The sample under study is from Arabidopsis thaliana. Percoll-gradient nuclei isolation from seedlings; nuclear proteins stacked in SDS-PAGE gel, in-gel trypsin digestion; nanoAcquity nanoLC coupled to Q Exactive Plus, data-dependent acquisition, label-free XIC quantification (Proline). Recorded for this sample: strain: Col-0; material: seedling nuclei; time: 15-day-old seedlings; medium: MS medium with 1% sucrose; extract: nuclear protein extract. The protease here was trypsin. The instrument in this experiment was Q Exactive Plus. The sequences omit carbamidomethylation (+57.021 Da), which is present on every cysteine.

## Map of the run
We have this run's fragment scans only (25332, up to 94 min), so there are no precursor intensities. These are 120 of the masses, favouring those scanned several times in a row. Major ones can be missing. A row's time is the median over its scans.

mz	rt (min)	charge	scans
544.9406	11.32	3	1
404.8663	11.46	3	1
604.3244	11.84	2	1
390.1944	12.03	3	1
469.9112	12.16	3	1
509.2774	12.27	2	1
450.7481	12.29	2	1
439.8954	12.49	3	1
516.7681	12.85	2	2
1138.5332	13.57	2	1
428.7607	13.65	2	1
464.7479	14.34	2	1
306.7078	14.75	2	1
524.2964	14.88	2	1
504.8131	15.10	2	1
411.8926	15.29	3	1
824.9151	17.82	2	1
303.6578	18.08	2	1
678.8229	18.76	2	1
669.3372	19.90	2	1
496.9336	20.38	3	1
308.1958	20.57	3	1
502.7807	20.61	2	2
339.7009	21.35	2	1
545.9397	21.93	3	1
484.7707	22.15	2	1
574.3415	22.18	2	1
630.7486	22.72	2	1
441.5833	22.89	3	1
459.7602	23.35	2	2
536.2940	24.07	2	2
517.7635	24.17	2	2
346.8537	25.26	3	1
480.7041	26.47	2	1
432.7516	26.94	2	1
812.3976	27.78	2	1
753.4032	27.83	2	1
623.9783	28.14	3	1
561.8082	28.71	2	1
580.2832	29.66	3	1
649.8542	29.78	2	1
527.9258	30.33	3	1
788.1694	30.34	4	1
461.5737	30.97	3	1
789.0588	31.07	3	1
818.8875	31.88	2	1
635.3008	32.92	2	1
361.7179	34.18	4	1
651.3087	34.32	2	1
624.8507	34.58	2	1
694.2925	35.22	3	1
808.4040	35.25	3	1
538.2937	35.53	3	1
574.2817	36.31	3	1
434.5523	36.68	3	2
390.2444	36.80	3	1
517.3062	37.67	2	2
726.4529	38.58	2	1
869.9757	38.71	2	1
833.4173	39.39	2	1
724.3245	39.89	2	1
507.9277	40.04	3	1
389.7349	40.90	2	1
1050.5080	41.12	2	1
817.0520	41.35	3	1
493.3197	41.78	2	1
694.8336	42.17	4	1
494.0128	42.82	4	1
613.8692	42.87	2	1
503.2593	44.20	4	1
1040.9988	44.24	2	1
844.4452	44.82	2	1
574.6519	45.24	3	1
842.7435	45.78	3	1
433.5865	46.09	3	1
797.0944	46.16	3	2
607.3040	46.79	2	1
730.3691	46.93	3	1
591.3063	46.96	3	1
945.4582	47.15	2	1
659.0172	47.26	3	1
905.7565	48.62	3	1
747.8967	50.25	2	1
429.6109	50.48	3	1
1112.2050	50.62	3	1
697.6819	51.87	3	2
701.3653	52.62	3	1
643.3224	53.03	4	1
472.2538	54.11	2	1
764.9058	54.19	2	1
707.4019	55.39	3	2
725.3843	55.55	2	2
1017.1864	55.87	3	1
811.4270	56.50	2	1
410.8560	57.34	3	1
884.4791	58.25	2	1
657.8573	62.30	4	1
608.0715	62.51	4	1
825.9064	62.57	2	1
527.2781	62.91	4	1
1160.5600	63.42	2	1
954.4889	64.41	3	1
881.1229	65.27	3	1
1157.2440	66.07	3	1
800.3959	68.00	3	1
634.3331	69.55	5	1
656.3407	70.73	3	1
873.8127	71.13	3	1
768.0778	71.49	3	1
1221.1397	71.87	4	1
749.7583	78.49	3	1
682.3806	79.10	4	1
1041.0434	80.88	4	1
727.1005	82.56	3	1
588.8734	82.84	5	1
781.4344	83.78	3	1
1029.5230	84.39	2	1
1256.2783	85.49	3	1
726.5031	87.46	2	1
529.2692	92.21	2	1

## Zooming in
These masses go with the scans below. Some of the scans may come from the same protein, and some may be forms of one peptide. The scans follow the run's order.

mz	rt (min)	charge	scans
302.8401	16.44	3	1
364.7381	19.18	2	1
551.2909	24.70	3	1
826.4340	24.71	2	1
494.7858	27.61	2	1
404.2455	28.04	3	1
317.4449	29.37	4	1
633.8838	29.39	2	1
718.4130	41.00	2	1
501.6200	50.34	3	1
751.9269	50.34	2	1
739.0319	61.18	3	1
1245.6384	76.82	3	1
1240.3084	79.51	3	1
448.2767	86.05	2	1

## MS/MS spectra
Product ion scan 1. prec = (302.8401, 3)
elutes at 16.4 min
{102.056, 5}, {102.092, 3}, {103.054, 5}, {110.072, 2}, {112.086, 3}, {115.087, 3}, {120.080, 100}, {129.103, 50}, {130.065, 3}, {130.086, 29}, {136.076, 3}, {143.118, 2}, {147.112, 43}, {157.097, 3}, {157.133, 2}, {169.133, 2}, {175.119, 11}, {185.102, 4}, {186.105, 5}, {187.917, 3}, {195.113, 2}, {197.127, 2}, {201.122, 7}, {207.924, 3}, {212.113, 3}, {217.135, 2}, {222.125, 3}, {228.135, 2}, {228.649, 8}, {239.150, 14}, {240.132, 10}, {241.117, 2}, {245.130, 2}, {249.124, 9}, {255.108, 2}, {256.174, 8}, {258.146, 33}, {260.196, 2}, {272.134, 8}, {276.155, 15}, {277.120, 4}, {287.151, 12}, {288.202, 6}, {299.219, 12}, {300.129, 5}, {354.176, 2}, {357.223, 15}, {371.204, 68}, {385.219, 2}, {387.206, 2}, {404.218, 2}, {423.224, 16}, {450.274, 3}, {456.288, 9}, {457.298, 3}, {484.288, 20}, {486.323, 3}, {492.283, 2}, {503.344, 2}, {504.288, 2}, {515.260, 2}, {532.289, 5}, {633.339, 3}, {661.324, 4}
Likeliest peptide: VRDLFEK 0.99
Protein: ATP-dependent zinc metalloprotease FTSH 5, chloroplastic (FTSH5, Q9FH02) (or a close relative)
Fragment assignments: 120.080: b2-NH3++, 371.204: b3, 129.103: y1-H2O, 147.112: y1, 258.146: y2-H2O, 130.086: y1-NH3, 484.288: b4, 423.224: y3, 276.155: y2, 239.150: b2-NH3, 249.124: internal FE-CO, 256.174: b2, 272.134: internal RD, 532.289: internal RDLF, 102.056: immonium E, 186.105: b3++, 277.120: internal FE, 212.113: y3++, 112.086: immonium R-NH3, 354.176: b3-NH3, 404.218: y6++, 385.219: internal RDL

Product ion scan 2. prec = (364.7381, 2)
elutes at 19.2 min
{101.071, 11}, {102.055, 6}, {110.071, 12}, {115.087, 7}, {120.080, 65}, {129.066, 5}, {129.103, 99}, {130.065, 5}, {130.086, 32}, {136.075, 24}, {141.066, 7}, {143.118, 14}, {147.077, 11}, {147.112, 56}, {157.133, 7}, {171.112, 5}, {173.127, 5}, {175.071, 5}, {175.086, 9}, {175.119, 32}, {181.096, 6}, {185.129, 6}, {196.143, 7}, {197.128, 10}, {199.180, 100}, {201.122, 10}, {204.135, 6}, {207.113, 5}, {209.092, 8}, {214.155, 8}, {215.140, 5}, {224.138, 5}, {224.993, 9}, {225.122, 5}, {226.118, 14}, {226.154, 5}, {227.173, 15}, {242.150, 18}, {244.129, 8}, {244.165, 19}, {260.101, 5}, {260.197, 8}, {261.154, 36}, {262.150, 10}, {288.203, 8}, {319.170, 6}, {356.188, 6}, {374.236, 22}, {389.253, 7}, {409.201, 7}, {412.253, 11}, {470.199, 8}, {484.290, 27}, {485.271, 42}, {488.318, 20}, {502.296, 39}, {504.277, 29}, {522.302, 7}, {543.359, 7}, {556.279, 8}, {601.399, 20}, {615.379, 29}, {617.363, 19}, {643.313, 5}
Likeliest peptide: IIQGVAK 0.65; else LLGLANK 0.20; else something else 0.15
More than one peptide fits the precursor and some of the fragments.
Fragment assignments, taking the likeliest candidate: 199.180: a2, 129.103: y1-H2O, 147.112: y1, 485.271: y5-NH3, 502.296: y5, 130.086: y1-NH3, 615.379: y6, 374.236: y4, 227.173: b2, 412.253: b4, 101.071: immonium Q, 201.122: y2-NH3, 356.188: internal QGVA

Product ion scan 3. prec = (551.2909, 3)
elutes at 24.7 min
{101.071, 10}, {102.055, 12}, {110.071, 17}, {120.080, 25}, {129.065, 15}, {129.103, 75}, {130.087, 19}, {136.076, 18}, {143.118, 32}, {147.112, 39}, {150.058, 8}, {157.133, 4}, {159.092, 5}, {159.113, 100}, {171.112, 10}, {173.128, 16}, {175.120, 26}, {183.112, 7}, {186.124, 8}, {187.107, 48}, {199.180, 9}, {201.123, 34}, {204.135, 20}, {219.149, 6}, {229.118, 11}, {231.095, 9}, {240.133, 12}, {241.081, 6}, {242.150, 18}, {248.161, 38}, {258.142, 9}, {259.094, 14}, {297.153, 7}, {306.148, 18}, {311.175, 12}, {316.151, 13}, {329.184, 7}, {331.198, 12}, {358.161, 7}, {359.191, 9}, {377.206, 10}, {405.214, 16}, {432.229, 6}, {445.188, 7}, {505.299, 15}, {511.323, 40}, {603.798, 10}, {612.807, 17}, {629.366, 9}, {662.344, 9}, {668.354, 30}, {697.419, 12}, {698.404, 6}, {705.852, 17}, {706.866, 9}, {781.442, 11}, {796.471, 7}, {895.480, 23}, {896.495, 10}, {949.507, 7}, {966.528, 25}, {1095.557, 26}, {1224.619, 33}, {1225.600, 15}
Likeliest peptide: AGISVEEANIYKETK 0.99
Protein: Elongation factor P (EF-P) family protein (At3g08740, A0A654F590)
Fragment assignments: 129.103: y1-H2O, 147.112: y1, 248.161: y2, 1224.619: y10, 668.354: y5, 1095.557: y9, 966.528: y8, 895.480: y7, 130.087: y1-NH3, 242.150: b3, 136.076: immonium Y, 612.807: y10++, 705.852: y12++, 505.299: y4, 129.065: b2, 316.151: internal SVE, 102.055: immonium E, 311.175: b4-H2O, 240.133: internal GIS-H2O, 781.442: y6, 101.071: a2, 377.206: y3, 603.798: y10-H2O++, 359.191: y3-H2O, 258.142: internal GIS, 662.344: y11++, 329.184: b4, 949.507: y8-NH3, 358.161: internal VEE

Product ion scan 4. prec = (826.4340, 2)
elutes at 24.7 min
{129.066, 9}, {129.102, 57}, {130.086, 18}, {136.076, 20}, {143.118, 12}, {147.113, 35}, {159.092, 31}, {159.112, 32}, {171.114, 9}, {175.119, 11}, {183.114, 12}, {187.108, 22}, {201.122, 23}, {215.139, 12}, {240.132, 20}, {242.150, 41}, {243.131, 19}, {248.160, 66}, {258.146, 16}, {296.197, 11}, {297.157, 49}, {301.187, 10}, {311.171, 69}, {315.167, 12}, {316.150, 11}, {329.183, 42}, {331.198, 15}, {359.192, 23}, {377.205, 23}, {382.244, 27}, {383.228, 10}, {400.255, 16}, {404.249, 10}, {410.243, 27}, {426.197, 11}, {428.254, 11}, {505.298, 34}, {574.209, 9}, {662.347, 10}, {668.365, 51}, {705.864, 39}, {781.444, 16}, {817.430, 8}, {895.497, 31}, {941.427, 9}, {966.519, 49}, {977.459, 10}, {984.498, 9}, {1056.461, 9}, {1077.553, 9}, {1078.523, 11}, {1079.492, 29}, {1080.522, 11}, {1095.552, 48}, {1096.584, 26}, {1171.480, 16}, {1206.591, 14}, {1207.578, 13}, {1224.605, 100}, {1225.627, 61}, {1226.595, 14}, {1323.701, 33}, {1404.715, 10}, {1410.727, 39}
Same neutral mass as scan 3, in a different charge state and at about the same time. Recurring here: scan 3's y5, y6, y7, y8, y9, y10, y11++ and y12++.
Likeliest peptide: AGISVEEANIYKETK 0.99
Protein: Elongation factor P (EF-P) family protein (At3g08740, A0A654F590)
Fragment assignments: 1224.605: y10, 311.171: b4-H2O, 248.160: y2, 129.102: y1-H2O, 668.365: y5, 966.519: y8, 1095.552: y9, 329.183: b4, 242.150: b3, 1410.727: y12, 705.864: y12++, 147.113: y1, 505.298: y4, 1323.701: y11, 159.112: internal SV-CO, 895.497: y7, 410.243: b5-H2O, 359.192: y3-H2O, 377.205: y3, 187.108: internal SV, 136.076: immonium Y, 130.086: y1-NH3, 400.255: a5, 258.146: internal KE, 781.444: y6, 1206.591: y10-H2O, 1207.578: y10-NH3, 143.118: internal GI-CO, 1078.523: y9-NH3, 316.150: internal SVE, 428.254: b5, 662.347: y11++, 301.187: a4, 1404.715: b13, 171.114: internal GI, 1077.553: y9-H2O, 129.066: b2, 984.498: b10, 817.430: parent-H2O++

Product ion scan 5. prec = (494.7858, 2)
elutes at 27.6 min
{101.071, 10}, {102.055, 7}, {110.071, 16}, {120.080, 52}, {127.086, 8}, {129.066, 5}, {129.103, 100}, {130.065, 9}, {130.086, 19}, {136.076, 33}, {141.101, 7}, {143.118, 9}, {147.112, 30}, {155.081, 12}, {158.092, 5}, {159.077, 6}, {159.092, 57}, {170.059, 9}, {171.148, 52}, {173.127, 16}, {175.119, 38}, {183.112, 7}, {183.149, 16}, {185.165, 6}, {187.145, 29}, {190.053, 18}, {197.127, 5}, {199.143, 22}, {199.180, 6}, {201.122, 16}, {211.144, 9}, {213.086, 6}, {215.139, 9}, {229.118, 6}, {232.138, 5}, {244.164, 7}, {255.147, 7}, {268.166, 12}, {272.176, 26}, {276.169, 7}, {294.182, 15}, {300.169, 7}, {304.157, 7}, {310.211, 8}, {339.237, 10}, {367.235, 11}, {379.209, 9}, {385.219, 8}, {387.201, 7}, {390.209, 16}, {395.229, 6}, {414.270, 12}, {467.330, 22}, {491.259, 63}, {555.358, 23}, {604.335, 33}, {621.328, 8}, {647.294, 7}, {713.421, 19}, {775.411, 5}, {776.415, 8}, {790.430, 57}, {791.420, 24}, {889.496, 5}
Likeliest peptide: VVWITGASR 0.99
Protein: T21P5.25 protein (T21P5.25, Q9SRN7)
Fragment assignments: 491.259: y5, 159.092: immonium W, 790.430: y7, 171.148: a2, 175.119: y1, 604.335: y6, 199.143: b2, 390.209: y4, 385.219: b3, 387.201: y7-NH3++, 889.496: y8, 158.092: y1-NH3

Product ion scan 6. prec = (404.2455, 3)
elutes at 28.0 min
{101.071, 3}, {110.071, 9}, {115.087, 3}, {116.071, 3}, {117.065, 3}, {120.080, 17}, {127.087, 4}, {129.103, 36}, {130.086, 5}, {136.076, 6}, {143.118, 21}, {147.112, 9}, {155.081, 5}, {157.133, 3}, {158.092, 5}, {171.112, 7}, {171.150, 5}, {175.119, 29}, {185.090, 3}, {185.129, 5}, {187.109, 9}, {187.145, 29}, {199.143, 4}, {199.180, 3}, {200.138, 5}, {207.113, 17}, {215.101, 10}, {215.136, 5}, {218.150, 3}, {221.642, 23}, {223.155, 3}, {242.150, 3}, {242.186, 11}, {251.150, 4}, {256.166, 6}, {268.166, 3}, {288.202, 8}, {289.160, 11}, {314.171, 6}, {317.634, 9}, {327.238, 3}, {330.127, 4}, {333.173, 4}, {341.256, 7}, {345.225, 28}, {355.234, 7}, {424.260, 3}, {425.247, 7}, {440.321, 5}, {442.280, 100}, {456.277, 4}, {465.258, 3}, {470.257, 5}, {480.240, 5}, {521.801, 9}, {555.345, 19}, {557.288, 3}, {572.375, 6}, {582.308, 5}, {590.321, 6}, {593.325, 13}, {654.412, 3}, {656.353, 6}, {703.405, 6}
Likeliest peptide: LKVVDVDPGLR 0.99
Protein: Elongation factor P (EF-P) family protein (At3g08740, A0A654F590)
Fragment assignments: 442.280: y4, 175.119: y1, 345.225: y3, 221.642: y4++, 555.345: b5, 242.186: b2, 288.202: y2, 341.256: b3, 425.247: y4-NH3, 314.171: internal VVD, 158.092: y1-NH3, 440.321: b4, 330.127: internal DVD, 268.166: internal PGL, 327.238: internal KVV, 654.412: b6

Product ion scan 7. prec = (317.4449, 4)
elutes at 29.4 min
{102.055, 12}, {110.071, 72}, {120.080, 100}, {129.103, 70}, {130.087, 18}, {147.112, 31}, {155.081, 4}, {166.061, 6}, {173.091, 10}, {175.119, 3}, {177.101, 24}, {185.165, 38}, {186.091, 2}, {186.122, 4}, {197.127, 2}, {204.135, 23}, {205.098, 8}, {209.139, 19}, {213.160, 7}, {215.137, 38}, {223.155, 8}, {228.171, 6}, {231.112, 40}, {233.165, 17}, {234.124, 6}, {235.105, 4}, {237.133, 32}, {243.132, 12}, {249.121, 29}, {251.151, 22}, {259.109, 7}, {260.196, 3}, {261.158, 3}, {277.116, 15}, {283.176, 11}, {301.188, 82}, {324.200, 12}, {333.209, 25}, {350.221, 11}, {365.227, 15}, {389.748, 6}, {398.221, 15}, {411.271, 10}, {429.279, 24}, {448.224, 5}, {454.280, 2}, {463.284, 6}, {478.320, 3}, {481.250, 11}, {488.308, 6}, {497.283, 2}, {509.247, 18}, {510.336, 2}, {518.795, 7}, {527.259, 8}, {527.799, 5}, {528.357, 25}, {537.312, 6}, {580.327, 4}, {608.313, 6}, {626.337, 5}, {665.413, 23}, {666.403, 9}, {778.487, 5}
Likeliest peptide: VLEFLHVKPGK 0.99
Protein: Elongation factor P (EF-P) family protein (At3g08740, A0A654F590)
Fragment assignments: 120.080: immonium F, 301.188: y3, 110.071: immonium H, 129.103: y1-H2O, 185.165: a2, 215.137: internal LE-CO, 237.133: internal HV, 147.112: y1, 249.121: internal EF-CO, 528.357: y5, 333.209: y6++, 429.279: y4, 204.135: y2, 665.413: y6, 251.151: internal LH, 209.139: internal HV-CO, 130.087: y1-NH3, 233.165: internal FL-CO, 365.227: internal HVK, 398.221: internal FLH, 277.116: internal EF, 243.132: internal LE, 102.055: immonium E, 350.221: internal LHV, 283.176: y3-H2O, 411.271: y4-H2O, 223.155: internal LH-CO, 527.259: internal EFLH, 259.109: internal EF-H2O, 213.160: b2, 518.795: y9-H2O++, 228.171: internal VK, 389.748: y7++, 463.284: y8++, 527.799: y9++, 778.487: y7, 186.122: y2-H2O, 155.081: internal PG, 261.158: internal FL, 497.283: internal FLHV

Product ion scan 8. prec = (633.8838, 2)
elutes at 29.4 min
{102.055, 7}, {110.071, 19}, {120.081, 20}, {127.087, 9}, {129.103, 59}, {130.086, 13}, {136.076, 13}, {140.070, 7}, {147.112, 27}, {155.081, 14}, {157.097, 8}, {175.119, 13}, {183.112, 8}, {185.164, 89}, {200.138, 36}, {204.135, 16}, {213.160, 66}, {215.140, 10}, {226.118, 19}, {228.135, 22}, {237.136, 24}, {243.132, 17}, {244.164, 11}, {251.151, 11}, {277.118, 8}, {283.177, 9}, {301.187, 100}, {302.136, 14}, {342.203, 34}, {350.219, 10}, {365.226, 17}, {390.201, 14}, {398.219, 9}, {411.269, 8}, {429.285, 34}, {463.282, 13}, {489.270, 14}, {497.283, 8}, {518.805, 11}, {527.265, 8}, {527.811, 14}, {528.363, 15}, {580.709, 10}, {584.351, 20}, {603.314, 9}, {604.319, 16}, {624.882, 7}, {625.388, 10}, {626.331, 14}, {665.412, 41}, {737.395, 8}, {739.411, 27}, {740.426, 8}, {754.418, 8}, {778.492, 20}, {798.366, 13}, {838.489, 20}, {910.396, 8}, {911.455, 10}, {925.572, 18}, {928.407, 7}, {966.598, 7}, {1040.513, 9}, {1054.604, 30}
Same neutral mass as scan 7, in a different charge state and at about the same time. Shared peaks include that scan's y1, y2, y3, y4, y6, y7, y8++ and y9++.
Likeliest peptide: VLEFLHVKPGK 0.99
Protein: Elongation factor P (EF-P) family protein (At3g08740, A0A654F590)
Fragment assignments: 301.187: y3, 185.164: a2, 213.160: b2, 129.103: y1-H2O, 665.412: y6, 429.285: y4, 342.203: b3, 1054.604: y9, 739.411: b6, 147.112: y1, 237.136: internal HV, 120.081: immonium F, 838.489: b7, 584.351: y10++, 778.492: y7, 110.071: immonium H, 925.572: y8, 243.132: internal LE, 204.135: y2, 489.270: b4, 155.081: internal PG, 390.201: internal LEF, 527.811: y9++, 463.282: y8++, 130.086: y1-NH3, 518.805: y9-H2O++, 251.151: internal LH, 625.388: parent-H2O++ iso1, 350.219: internal LHV, 215.140: internal LE-CO, 127.087: internal PG-CO, 283.177: y3-H2O, 398.219: internal FLH, 411.269: y4-H2O, 527.265: internal EFLH, 277.118: internal EF, 102.055: immonium E, 624.882: parent-H2O++

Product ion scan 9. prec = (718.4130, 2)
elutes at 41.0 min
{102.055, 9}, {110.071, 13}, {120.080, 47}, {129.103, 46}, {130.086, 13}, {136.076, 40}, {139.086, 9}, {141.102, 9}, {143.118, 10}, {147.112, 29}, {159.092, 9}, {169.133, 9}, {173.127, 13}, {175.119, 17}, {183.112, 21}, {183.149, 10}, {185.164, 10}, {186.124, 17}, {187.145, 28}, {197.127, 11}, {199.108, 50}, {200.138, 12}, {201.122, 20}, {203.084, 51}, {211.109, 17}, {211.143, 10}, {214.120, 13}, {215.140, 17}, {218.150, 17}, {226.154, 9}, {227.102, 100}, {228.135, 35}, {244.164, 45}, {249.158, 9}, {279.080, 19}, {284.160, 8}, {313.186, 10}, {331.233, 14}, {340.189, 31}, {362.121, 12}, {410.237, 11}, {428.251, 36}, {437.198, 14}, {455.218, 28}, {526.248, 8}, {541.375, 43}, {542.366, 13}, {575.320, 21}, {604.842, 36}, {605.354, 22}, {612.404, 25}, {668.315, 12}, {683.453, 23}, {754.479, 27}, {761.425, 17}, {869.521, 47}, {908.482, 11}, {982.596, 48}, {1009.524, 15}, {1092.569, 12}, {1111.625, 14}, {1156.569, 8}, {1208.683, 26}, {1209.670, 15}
Likeliest peptide: LNPELDAAAPILAK 0.99
Protein: Protein disulfide-isomerase 5-2 (PDIL5-2, Q94F09)
Fragment assignments: 982.596: y10, 869.521: y9, 129.103: y1-H2O, 541.375: y5, 604.842: y12++, 228.135: b2, 340.189: internal PEL, 147.112: y1, 754.479: y8, 1208.683: y12, 612.404: y6, 683.453: y7, 201.122: y2-NH3, 218.150: y2, 211.109: b2-NH3, 331.233: y3, 1111.625: y11, 437.198: b4-NH3, 214.120: internal AAA, 130.086: y1-NH3, 200.138: a2, 102.055: immonium E, 526.248: internal PELDA

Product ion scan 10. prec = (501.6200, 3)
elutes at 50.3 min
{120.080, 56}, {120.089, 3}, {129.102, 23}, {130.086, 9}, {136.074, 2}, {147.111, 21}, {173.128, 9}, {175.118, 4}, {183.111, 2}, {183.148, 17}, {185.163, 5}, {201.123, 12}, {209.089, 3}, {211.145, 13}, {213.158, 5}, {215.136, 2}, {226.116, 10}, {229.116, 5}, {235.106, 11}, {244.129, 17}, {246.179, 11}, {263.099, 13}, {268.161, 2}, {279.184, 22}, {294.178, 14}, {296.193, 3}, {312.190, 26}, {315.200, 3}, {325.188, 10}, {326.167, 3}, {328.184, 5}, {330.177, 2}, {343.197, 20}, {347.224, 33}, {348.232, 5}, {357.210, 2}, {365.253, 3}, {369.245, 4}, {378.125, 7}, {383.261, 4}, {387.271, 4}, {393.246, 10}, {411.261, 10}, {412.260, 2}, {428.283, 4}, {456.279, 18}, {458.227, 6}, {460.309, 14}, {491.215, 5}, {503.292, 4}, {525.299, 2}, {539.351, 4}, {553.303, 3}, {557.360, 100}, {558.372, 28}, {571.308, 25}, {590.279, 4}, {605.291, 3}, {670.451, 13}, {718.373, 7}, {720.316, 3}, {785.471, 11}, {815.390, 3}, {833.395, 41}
Likeliest peptide: DKVIDFDLPITVK 0.99
Protein: Elongation factor P (EF-P) family protein (At3g08740, A0A654F590)
Fragment assignments: 557.360: y5, 120.080: immonium F, 833.395: b7, 347.224: y3, 312.190: internal PIT, 571.308: b5, 129.102: y1-H2O, 279.184: y5++, 147.111: y1, 343.197: b3, 456.279: b4, 183.148: internal LP-CO, 244.129: b2, 460.309: y4, 294.178: internal PIT-H2O, 211.145: internal LP, 670.451: y6, 263.099: internal DF, 201.123: internal TV, 235.106: internal DF-CO, 246.179: y2, 785.471: y7, 393.246: y7++, 226.116: b2-H2O, 325.188: b3-H2O, 173.128: internal TV-CO, 130.086: y1-NH3, 378.125: internal DFD, 718.373: b6, 229.116: internal ID, 185.163: internal VI-CO, 328.184: internal VID, 213.158: internal VI, 428.283: a4, 539.351: y5-H2O, 553.303: b5-H2O, 815.390: b7-H2O, 315.200: a3, 326.167: b3-NH3, 183.111: internal TV-H2O, 215.136: internal IT

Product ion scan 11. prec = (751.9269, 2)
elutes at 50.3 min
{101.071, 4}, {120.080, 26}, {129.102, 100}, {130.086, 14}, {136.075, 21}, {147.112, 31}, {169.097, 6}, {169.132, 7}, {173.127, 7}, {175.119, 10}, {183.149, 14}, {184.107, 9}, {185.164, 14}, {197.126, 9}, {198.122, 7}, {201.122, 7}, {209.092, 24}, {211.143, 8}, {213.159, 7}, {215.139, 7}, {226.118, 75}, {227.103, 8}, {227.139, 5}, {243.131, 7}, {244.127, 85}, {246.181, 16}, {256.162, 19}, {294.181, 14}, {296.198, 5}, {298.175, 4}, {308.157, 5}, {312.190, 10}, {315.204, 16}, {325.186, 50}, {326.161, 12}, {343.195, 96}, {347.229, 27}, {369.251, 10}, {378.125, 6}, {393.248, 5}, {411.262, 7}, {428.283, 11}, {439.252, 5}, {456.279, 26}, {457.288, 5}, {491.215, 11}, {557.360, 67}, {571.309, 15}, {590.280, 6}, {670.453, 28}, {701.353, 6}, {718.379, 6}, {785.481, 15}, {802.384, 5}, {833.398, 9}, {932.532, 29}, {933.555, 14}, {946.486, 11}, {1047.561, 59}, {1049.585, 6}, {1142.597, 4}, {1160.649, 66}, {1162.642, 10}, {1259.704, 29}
The same neutral mass as scan 10, at another charge and at about the same time. The peaks in common include scan 10's b7, y1, y2, y3, y5, y6, y7 and y7++.
Likeliest peptide: DKVIDFDLPITVK 0.99
Protein: Elongation factor P (EF-P) family protein (At3g08740, A0A654F590)
Fragment assignments: 129.102: y1-H2O, 343.195: b3, 244.127: b2, 226.118: b2-H2O, 557.360: y5, 1160.649: y10, 1047.561: y9, 325.186: b3-H2O, 147.112: y1, 1259.704: y11, 932.532: y8, 670.453: y6, 347.229: y3, 456.279: b4, 120.080: immonium F, 315.204: a3, 246.181: y2, 785.481: y7, 571.309: b5, 130.086: y1-NH3, 294.181: internal PIT-H2O, 185.164: internal VI-CO, 183.149: internal LP-CO, 946.486: b8, 428.283: a4, 312.190: internal PIT, 197.126: internal IT-H2O, 833.398: b7, 227.103: b2-NH3, 211.143: internal LP, 173.127: internal TV-CO, 201.122: internal TV, 215.139: internal IT, 213.159: internal VI, 378.125: internal DFD, 701.353: b6-NH3, 718.379: b6, 393.248: y7++, 439.252: b4-NH3

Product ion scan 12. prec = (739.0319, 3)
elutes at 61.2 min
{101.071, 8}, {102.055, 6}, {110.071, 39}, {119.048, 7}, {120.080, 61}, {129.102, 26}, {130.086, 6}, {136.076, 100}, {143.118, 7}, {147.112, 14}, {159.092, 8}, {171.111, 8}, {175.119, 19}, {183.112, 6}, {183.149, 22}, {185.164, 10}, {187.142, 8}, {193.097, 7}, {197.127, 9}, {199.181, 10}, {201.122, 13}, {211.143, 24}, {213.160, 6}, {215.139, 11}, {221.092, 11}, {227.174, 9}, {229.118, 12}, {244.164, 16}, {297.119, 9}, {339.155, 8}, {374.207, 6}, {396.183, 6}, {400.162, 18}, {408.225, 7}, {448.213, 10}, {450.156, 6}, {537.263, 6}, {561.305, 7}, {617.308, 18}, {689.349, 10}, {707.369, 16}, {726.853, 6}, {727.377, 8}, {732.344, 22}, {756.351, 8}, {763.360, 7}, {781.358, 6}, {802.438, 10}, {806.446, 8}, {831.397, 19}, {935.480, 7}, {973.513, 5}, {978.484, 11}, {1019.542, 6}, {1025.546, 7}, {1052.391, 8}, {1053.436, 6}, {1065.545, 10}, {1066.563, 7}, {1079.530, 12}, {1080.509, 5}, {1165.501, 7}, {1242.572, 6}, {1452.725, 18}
Likeliest peptide: YGGGDTLVPLYTFVDYAAHR 0.99
Protein: Heterodimeric geranylgeranyl pyrophosphate synthase small subunit, chloroplastic (GGR, Q39108)
Fragment assignments: 136.076: immonium Y, 120.080: immonium F, 110.071: immonium H, 211.143: internal PL, 732.344: y6, 183.149: internal PL-CO, 175.119: y1, 831.397: y7, 1452.725: y12, 617.308: y5, 1079.530: y9, 978.484: y8, 215.139: internal TL, 221.092: b2, 185.164: internal LV-CO, 197.127: internal VP, 187.142: internal TL-CO, 763.360: b8, 193.097: a2, 1242.572: y10, 374.207: internal PLY, 450.156: b5, 726.853: y12++, 213.160: internal LV, 973.513: b10

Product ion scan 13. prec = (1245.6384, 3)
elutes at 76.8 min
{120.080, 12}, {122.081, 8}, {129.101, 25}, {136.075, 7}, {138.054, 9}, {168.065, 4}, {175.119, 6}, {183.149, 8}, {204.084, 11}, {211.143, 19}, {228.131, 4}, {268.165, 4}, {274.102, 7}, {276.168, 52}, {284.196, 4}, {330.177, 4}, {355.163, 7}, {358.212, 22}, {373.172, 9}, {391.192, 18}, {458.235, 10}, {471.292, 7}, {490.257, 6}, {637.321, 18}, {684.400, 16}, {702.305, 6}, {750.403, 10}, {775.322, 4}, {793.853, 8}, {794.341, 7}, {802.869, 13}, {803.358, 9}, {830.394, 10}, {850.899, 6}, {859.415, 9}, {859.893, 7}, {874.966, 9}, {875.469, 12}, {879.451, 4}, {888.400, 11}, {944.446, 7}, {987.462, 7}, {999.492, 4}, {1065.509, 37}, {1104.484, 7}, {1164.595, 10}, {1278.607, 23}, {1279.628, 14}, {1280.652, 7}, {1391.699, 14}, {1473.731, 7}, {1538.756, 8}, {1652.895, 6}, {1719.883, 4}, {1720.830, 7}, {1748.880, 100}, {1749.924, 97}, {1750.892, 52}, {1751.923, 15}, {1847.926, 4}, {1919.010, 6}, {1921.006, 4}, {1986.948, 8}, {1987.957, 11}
Likeliest peptide: GDTVQGGSKPATM[Oxidation]ETGAIVAVPLFINVGEEIFVDTR 0.99
Protein: Elongation factor P (EF-P) family protein (At3g08740, A0A654F590)
Fragment assignments: 1748.880: y15, 276.168: y2, 1065.509: y9, 1278.607: y11, 358.212: internal PLF, 637.321: y5, 391.192: y3, 684.400: internal PLFINV, 1391.699: y12, 802.869: b17++, 875.469: y15++ iso1, 120.080: immonium F, 1987.957: b21 iso1, 1164.595: y10, 830.394: b9, 750.403: y6, 874.966: y15++, 373.172: b4, 859.415: b18++, 1538.756: y13, 1986.948: b21, 793.853: b17-H2O++, 355.163: b4-H2O, 471.292: internal PLFI, 944.446: b20++, 794.341: b17-NH3++, 274.102: b3, 490.257: y4, 702.305: b8, 850.899: b18-NH3++, 1919.010: y17, 175.119: y1, 879.451: y7, 330.177: internal GGSK, 284.196: internal AIV, 268.165: internal AVP

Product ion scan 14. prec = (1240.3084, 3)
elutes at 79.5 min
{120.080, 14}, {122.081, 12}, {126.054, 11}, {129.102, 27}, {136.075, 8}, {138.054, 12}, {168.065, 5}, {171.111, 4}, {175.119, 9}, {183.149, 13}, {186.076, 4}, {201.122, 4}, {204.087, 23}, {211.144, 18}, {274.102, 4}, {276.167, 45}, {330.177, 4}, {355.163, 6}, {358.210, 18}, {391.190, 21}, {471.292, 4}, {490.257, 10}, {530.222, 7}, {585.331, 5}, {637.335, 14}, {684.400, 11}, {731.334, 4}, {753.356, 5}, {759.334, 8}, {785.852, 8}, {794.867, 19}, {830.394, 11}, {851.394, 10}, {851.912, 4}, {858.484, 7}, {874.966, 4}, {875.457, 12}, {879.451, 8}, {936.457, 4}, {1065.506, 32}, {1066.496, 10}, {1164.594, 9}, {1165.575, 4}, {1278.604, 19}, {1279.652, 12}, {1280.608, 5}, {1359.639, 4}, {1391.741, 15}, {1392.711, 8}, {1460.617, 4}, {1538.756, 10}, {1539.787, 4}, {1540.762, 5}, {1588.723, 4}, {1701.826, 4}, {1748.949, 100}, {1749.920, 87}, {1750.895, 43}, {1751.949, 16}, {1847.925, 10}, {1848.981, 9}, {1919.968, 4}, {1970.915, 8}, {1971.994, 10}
Relative to scan 13, the neutral mass is about 15.99 Da lighter. Shared peaks include scan 13's y3, y4, y5, y7, y9, y10, y13 and y15++. Moved by the same mass, divided by the ion's charge: that scan's b17++ to 794.867, b20++ to 936.457.
Likeliest peptide: GDTVQGGSKPATMETGAIVAVPLFINVGEEIFVDTR 0.99
Protein: Elongation factor P (EF-P) family protein (At3g08740, A0A654F590)
Fragment assignments: 1748.949: y15, 276.167: y2, 1065.506: y9, 391.190: y3, 794.867: b17++, 358.210: internal PLF, 211.144: internal PL, 1391.741: y12, 120.080: immonium F, 637.335: y5, 183.149: internal PL-CO, 830.394: b9, 490.257: y4, 851.394: b18++, 1538.756: y13, 175.119: y1, 1164.594: y10, 785.852: b17-H2O++, 879.451: y7, 759.334: b16++, 355.163: b4-H2O, 1588.723: b17, 171.111: internal VA, 471.292: internal PLFI, 274.102: b3, 936.457: b20++, 1359.639: b14, 201.122: internal TV, 874.966: y15++, 1701.826: b18, 330.177: internal GGSK

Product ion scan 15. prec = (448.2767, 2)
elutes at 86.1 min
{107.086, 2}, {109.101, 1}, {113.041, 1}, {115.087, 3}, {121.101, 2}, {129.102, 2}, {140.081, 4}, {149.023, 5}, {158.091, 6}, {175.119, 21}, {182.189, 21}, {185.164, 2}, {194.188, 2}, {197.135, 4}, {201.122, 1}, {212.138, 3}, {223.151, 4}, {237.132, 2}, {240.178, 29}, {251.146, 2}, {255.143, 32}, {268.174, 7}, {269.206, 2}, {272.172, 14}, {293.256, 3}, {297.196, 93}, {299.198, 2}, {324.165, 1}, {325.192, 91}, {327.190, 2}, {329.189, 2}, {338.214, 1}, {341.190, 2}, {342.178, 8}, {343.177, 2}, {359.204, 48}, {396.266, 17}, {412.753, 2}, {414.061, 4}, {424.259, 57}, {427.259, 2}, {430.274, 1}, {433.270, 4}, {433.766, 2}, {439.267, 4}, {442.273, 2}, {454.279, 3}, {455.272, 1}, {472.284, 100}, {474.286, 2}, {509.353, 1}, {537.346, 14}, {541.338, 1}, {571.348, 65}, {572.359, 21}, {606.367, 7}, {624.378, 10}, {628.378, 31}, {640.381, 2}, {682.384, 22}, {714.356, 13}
Likeliest peptide: PAVRISPR 0.98
Protein: Elongation factor P (EF-P) family protein (At3g08740, A0A654F590)
Fragment assignments: 472.284: y4, 424.259: b4, 359.204: y3, 255.143: y2-NH3, 628.378: y5, 175.119: y1, 396.266: a4, 537.346: b5, 272.172: y2, 624.378: b6, 342.178: y3-NH3, 606.367: b6-H2O, 158.091: y1-NH3, 439.267: parent-H2O++, 454.279: y4-H2O, 341.190: y3-H2O, 509.353: a5, 201.122: internal IS

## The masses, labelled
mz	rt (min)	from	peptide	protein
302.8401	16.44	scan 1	VRDLFEK	FTSH5 (or a close relative)
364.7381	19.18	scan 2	IIQGVAK (uncertain)	-
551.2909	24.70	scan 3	AGISVEEANIYKETK	Elongation factor P (EF-P) family protein (A0A654F590)
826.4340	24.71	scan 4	AGISVEEANIYKETK	Elongation factor P (EF-P) family protein (A0A654F590)
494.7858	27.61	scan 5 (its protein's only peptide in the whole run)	VVWITGASR	T21P5.25 (rests on one peptide)
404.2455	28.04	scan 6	LKVVDVDPGLR	Elongation factor P (EF-P) family protein (A0A654F590)
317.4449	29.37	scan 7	VLEFLHVKPGK	Elongation factor P (EF-P) family protein (A0A654F590)
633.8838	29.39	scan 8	VLEFLHVKPGK	Elongation factor P (EF-P) family protein (A0A654F590)
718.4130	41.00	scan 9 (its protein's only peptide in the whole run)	LNPELDAAAPILAK	PDIL5-2 (rests on one peptide)
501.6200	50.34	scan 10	DKVIDFDLPITVK	Elongation factor P (EF-P) family protein (A0A654F590)
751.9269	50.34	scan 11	DKVIDFDLPITVK	Elongation factor P (EF-P) family protein (A0A654F590)
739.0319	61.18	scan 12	YGGGDTLVPLYTFVDYAAHR	GGR
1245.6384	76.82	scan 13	GDTVQGGSKPATM[Oxidation]ETGAIVAVPLFINVGEEIFVDTR	Elongation factor P (EF-P) family protein (A0A654F590)
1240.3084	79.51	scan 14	GDTVQGGSKPATMETGAIVAVPLFINVGEEIFVDTR	Elongation factor P (EF-P) family protein (A0A654F590)
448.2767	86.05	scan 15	PAVRISPR	Elongation factor P (EF-P) family protein (A0A654F590)

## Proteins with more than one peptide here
- Scans 3, 4, 6, 7, 8, 10, 11, 13, 14 and 15: 6 peptides of Elongation factor P (EF-P) family protein (At3g08740, A0A654F590). These scans cover residues 35-42, 73-83, 107-121 and 169-228 of its 236 residues.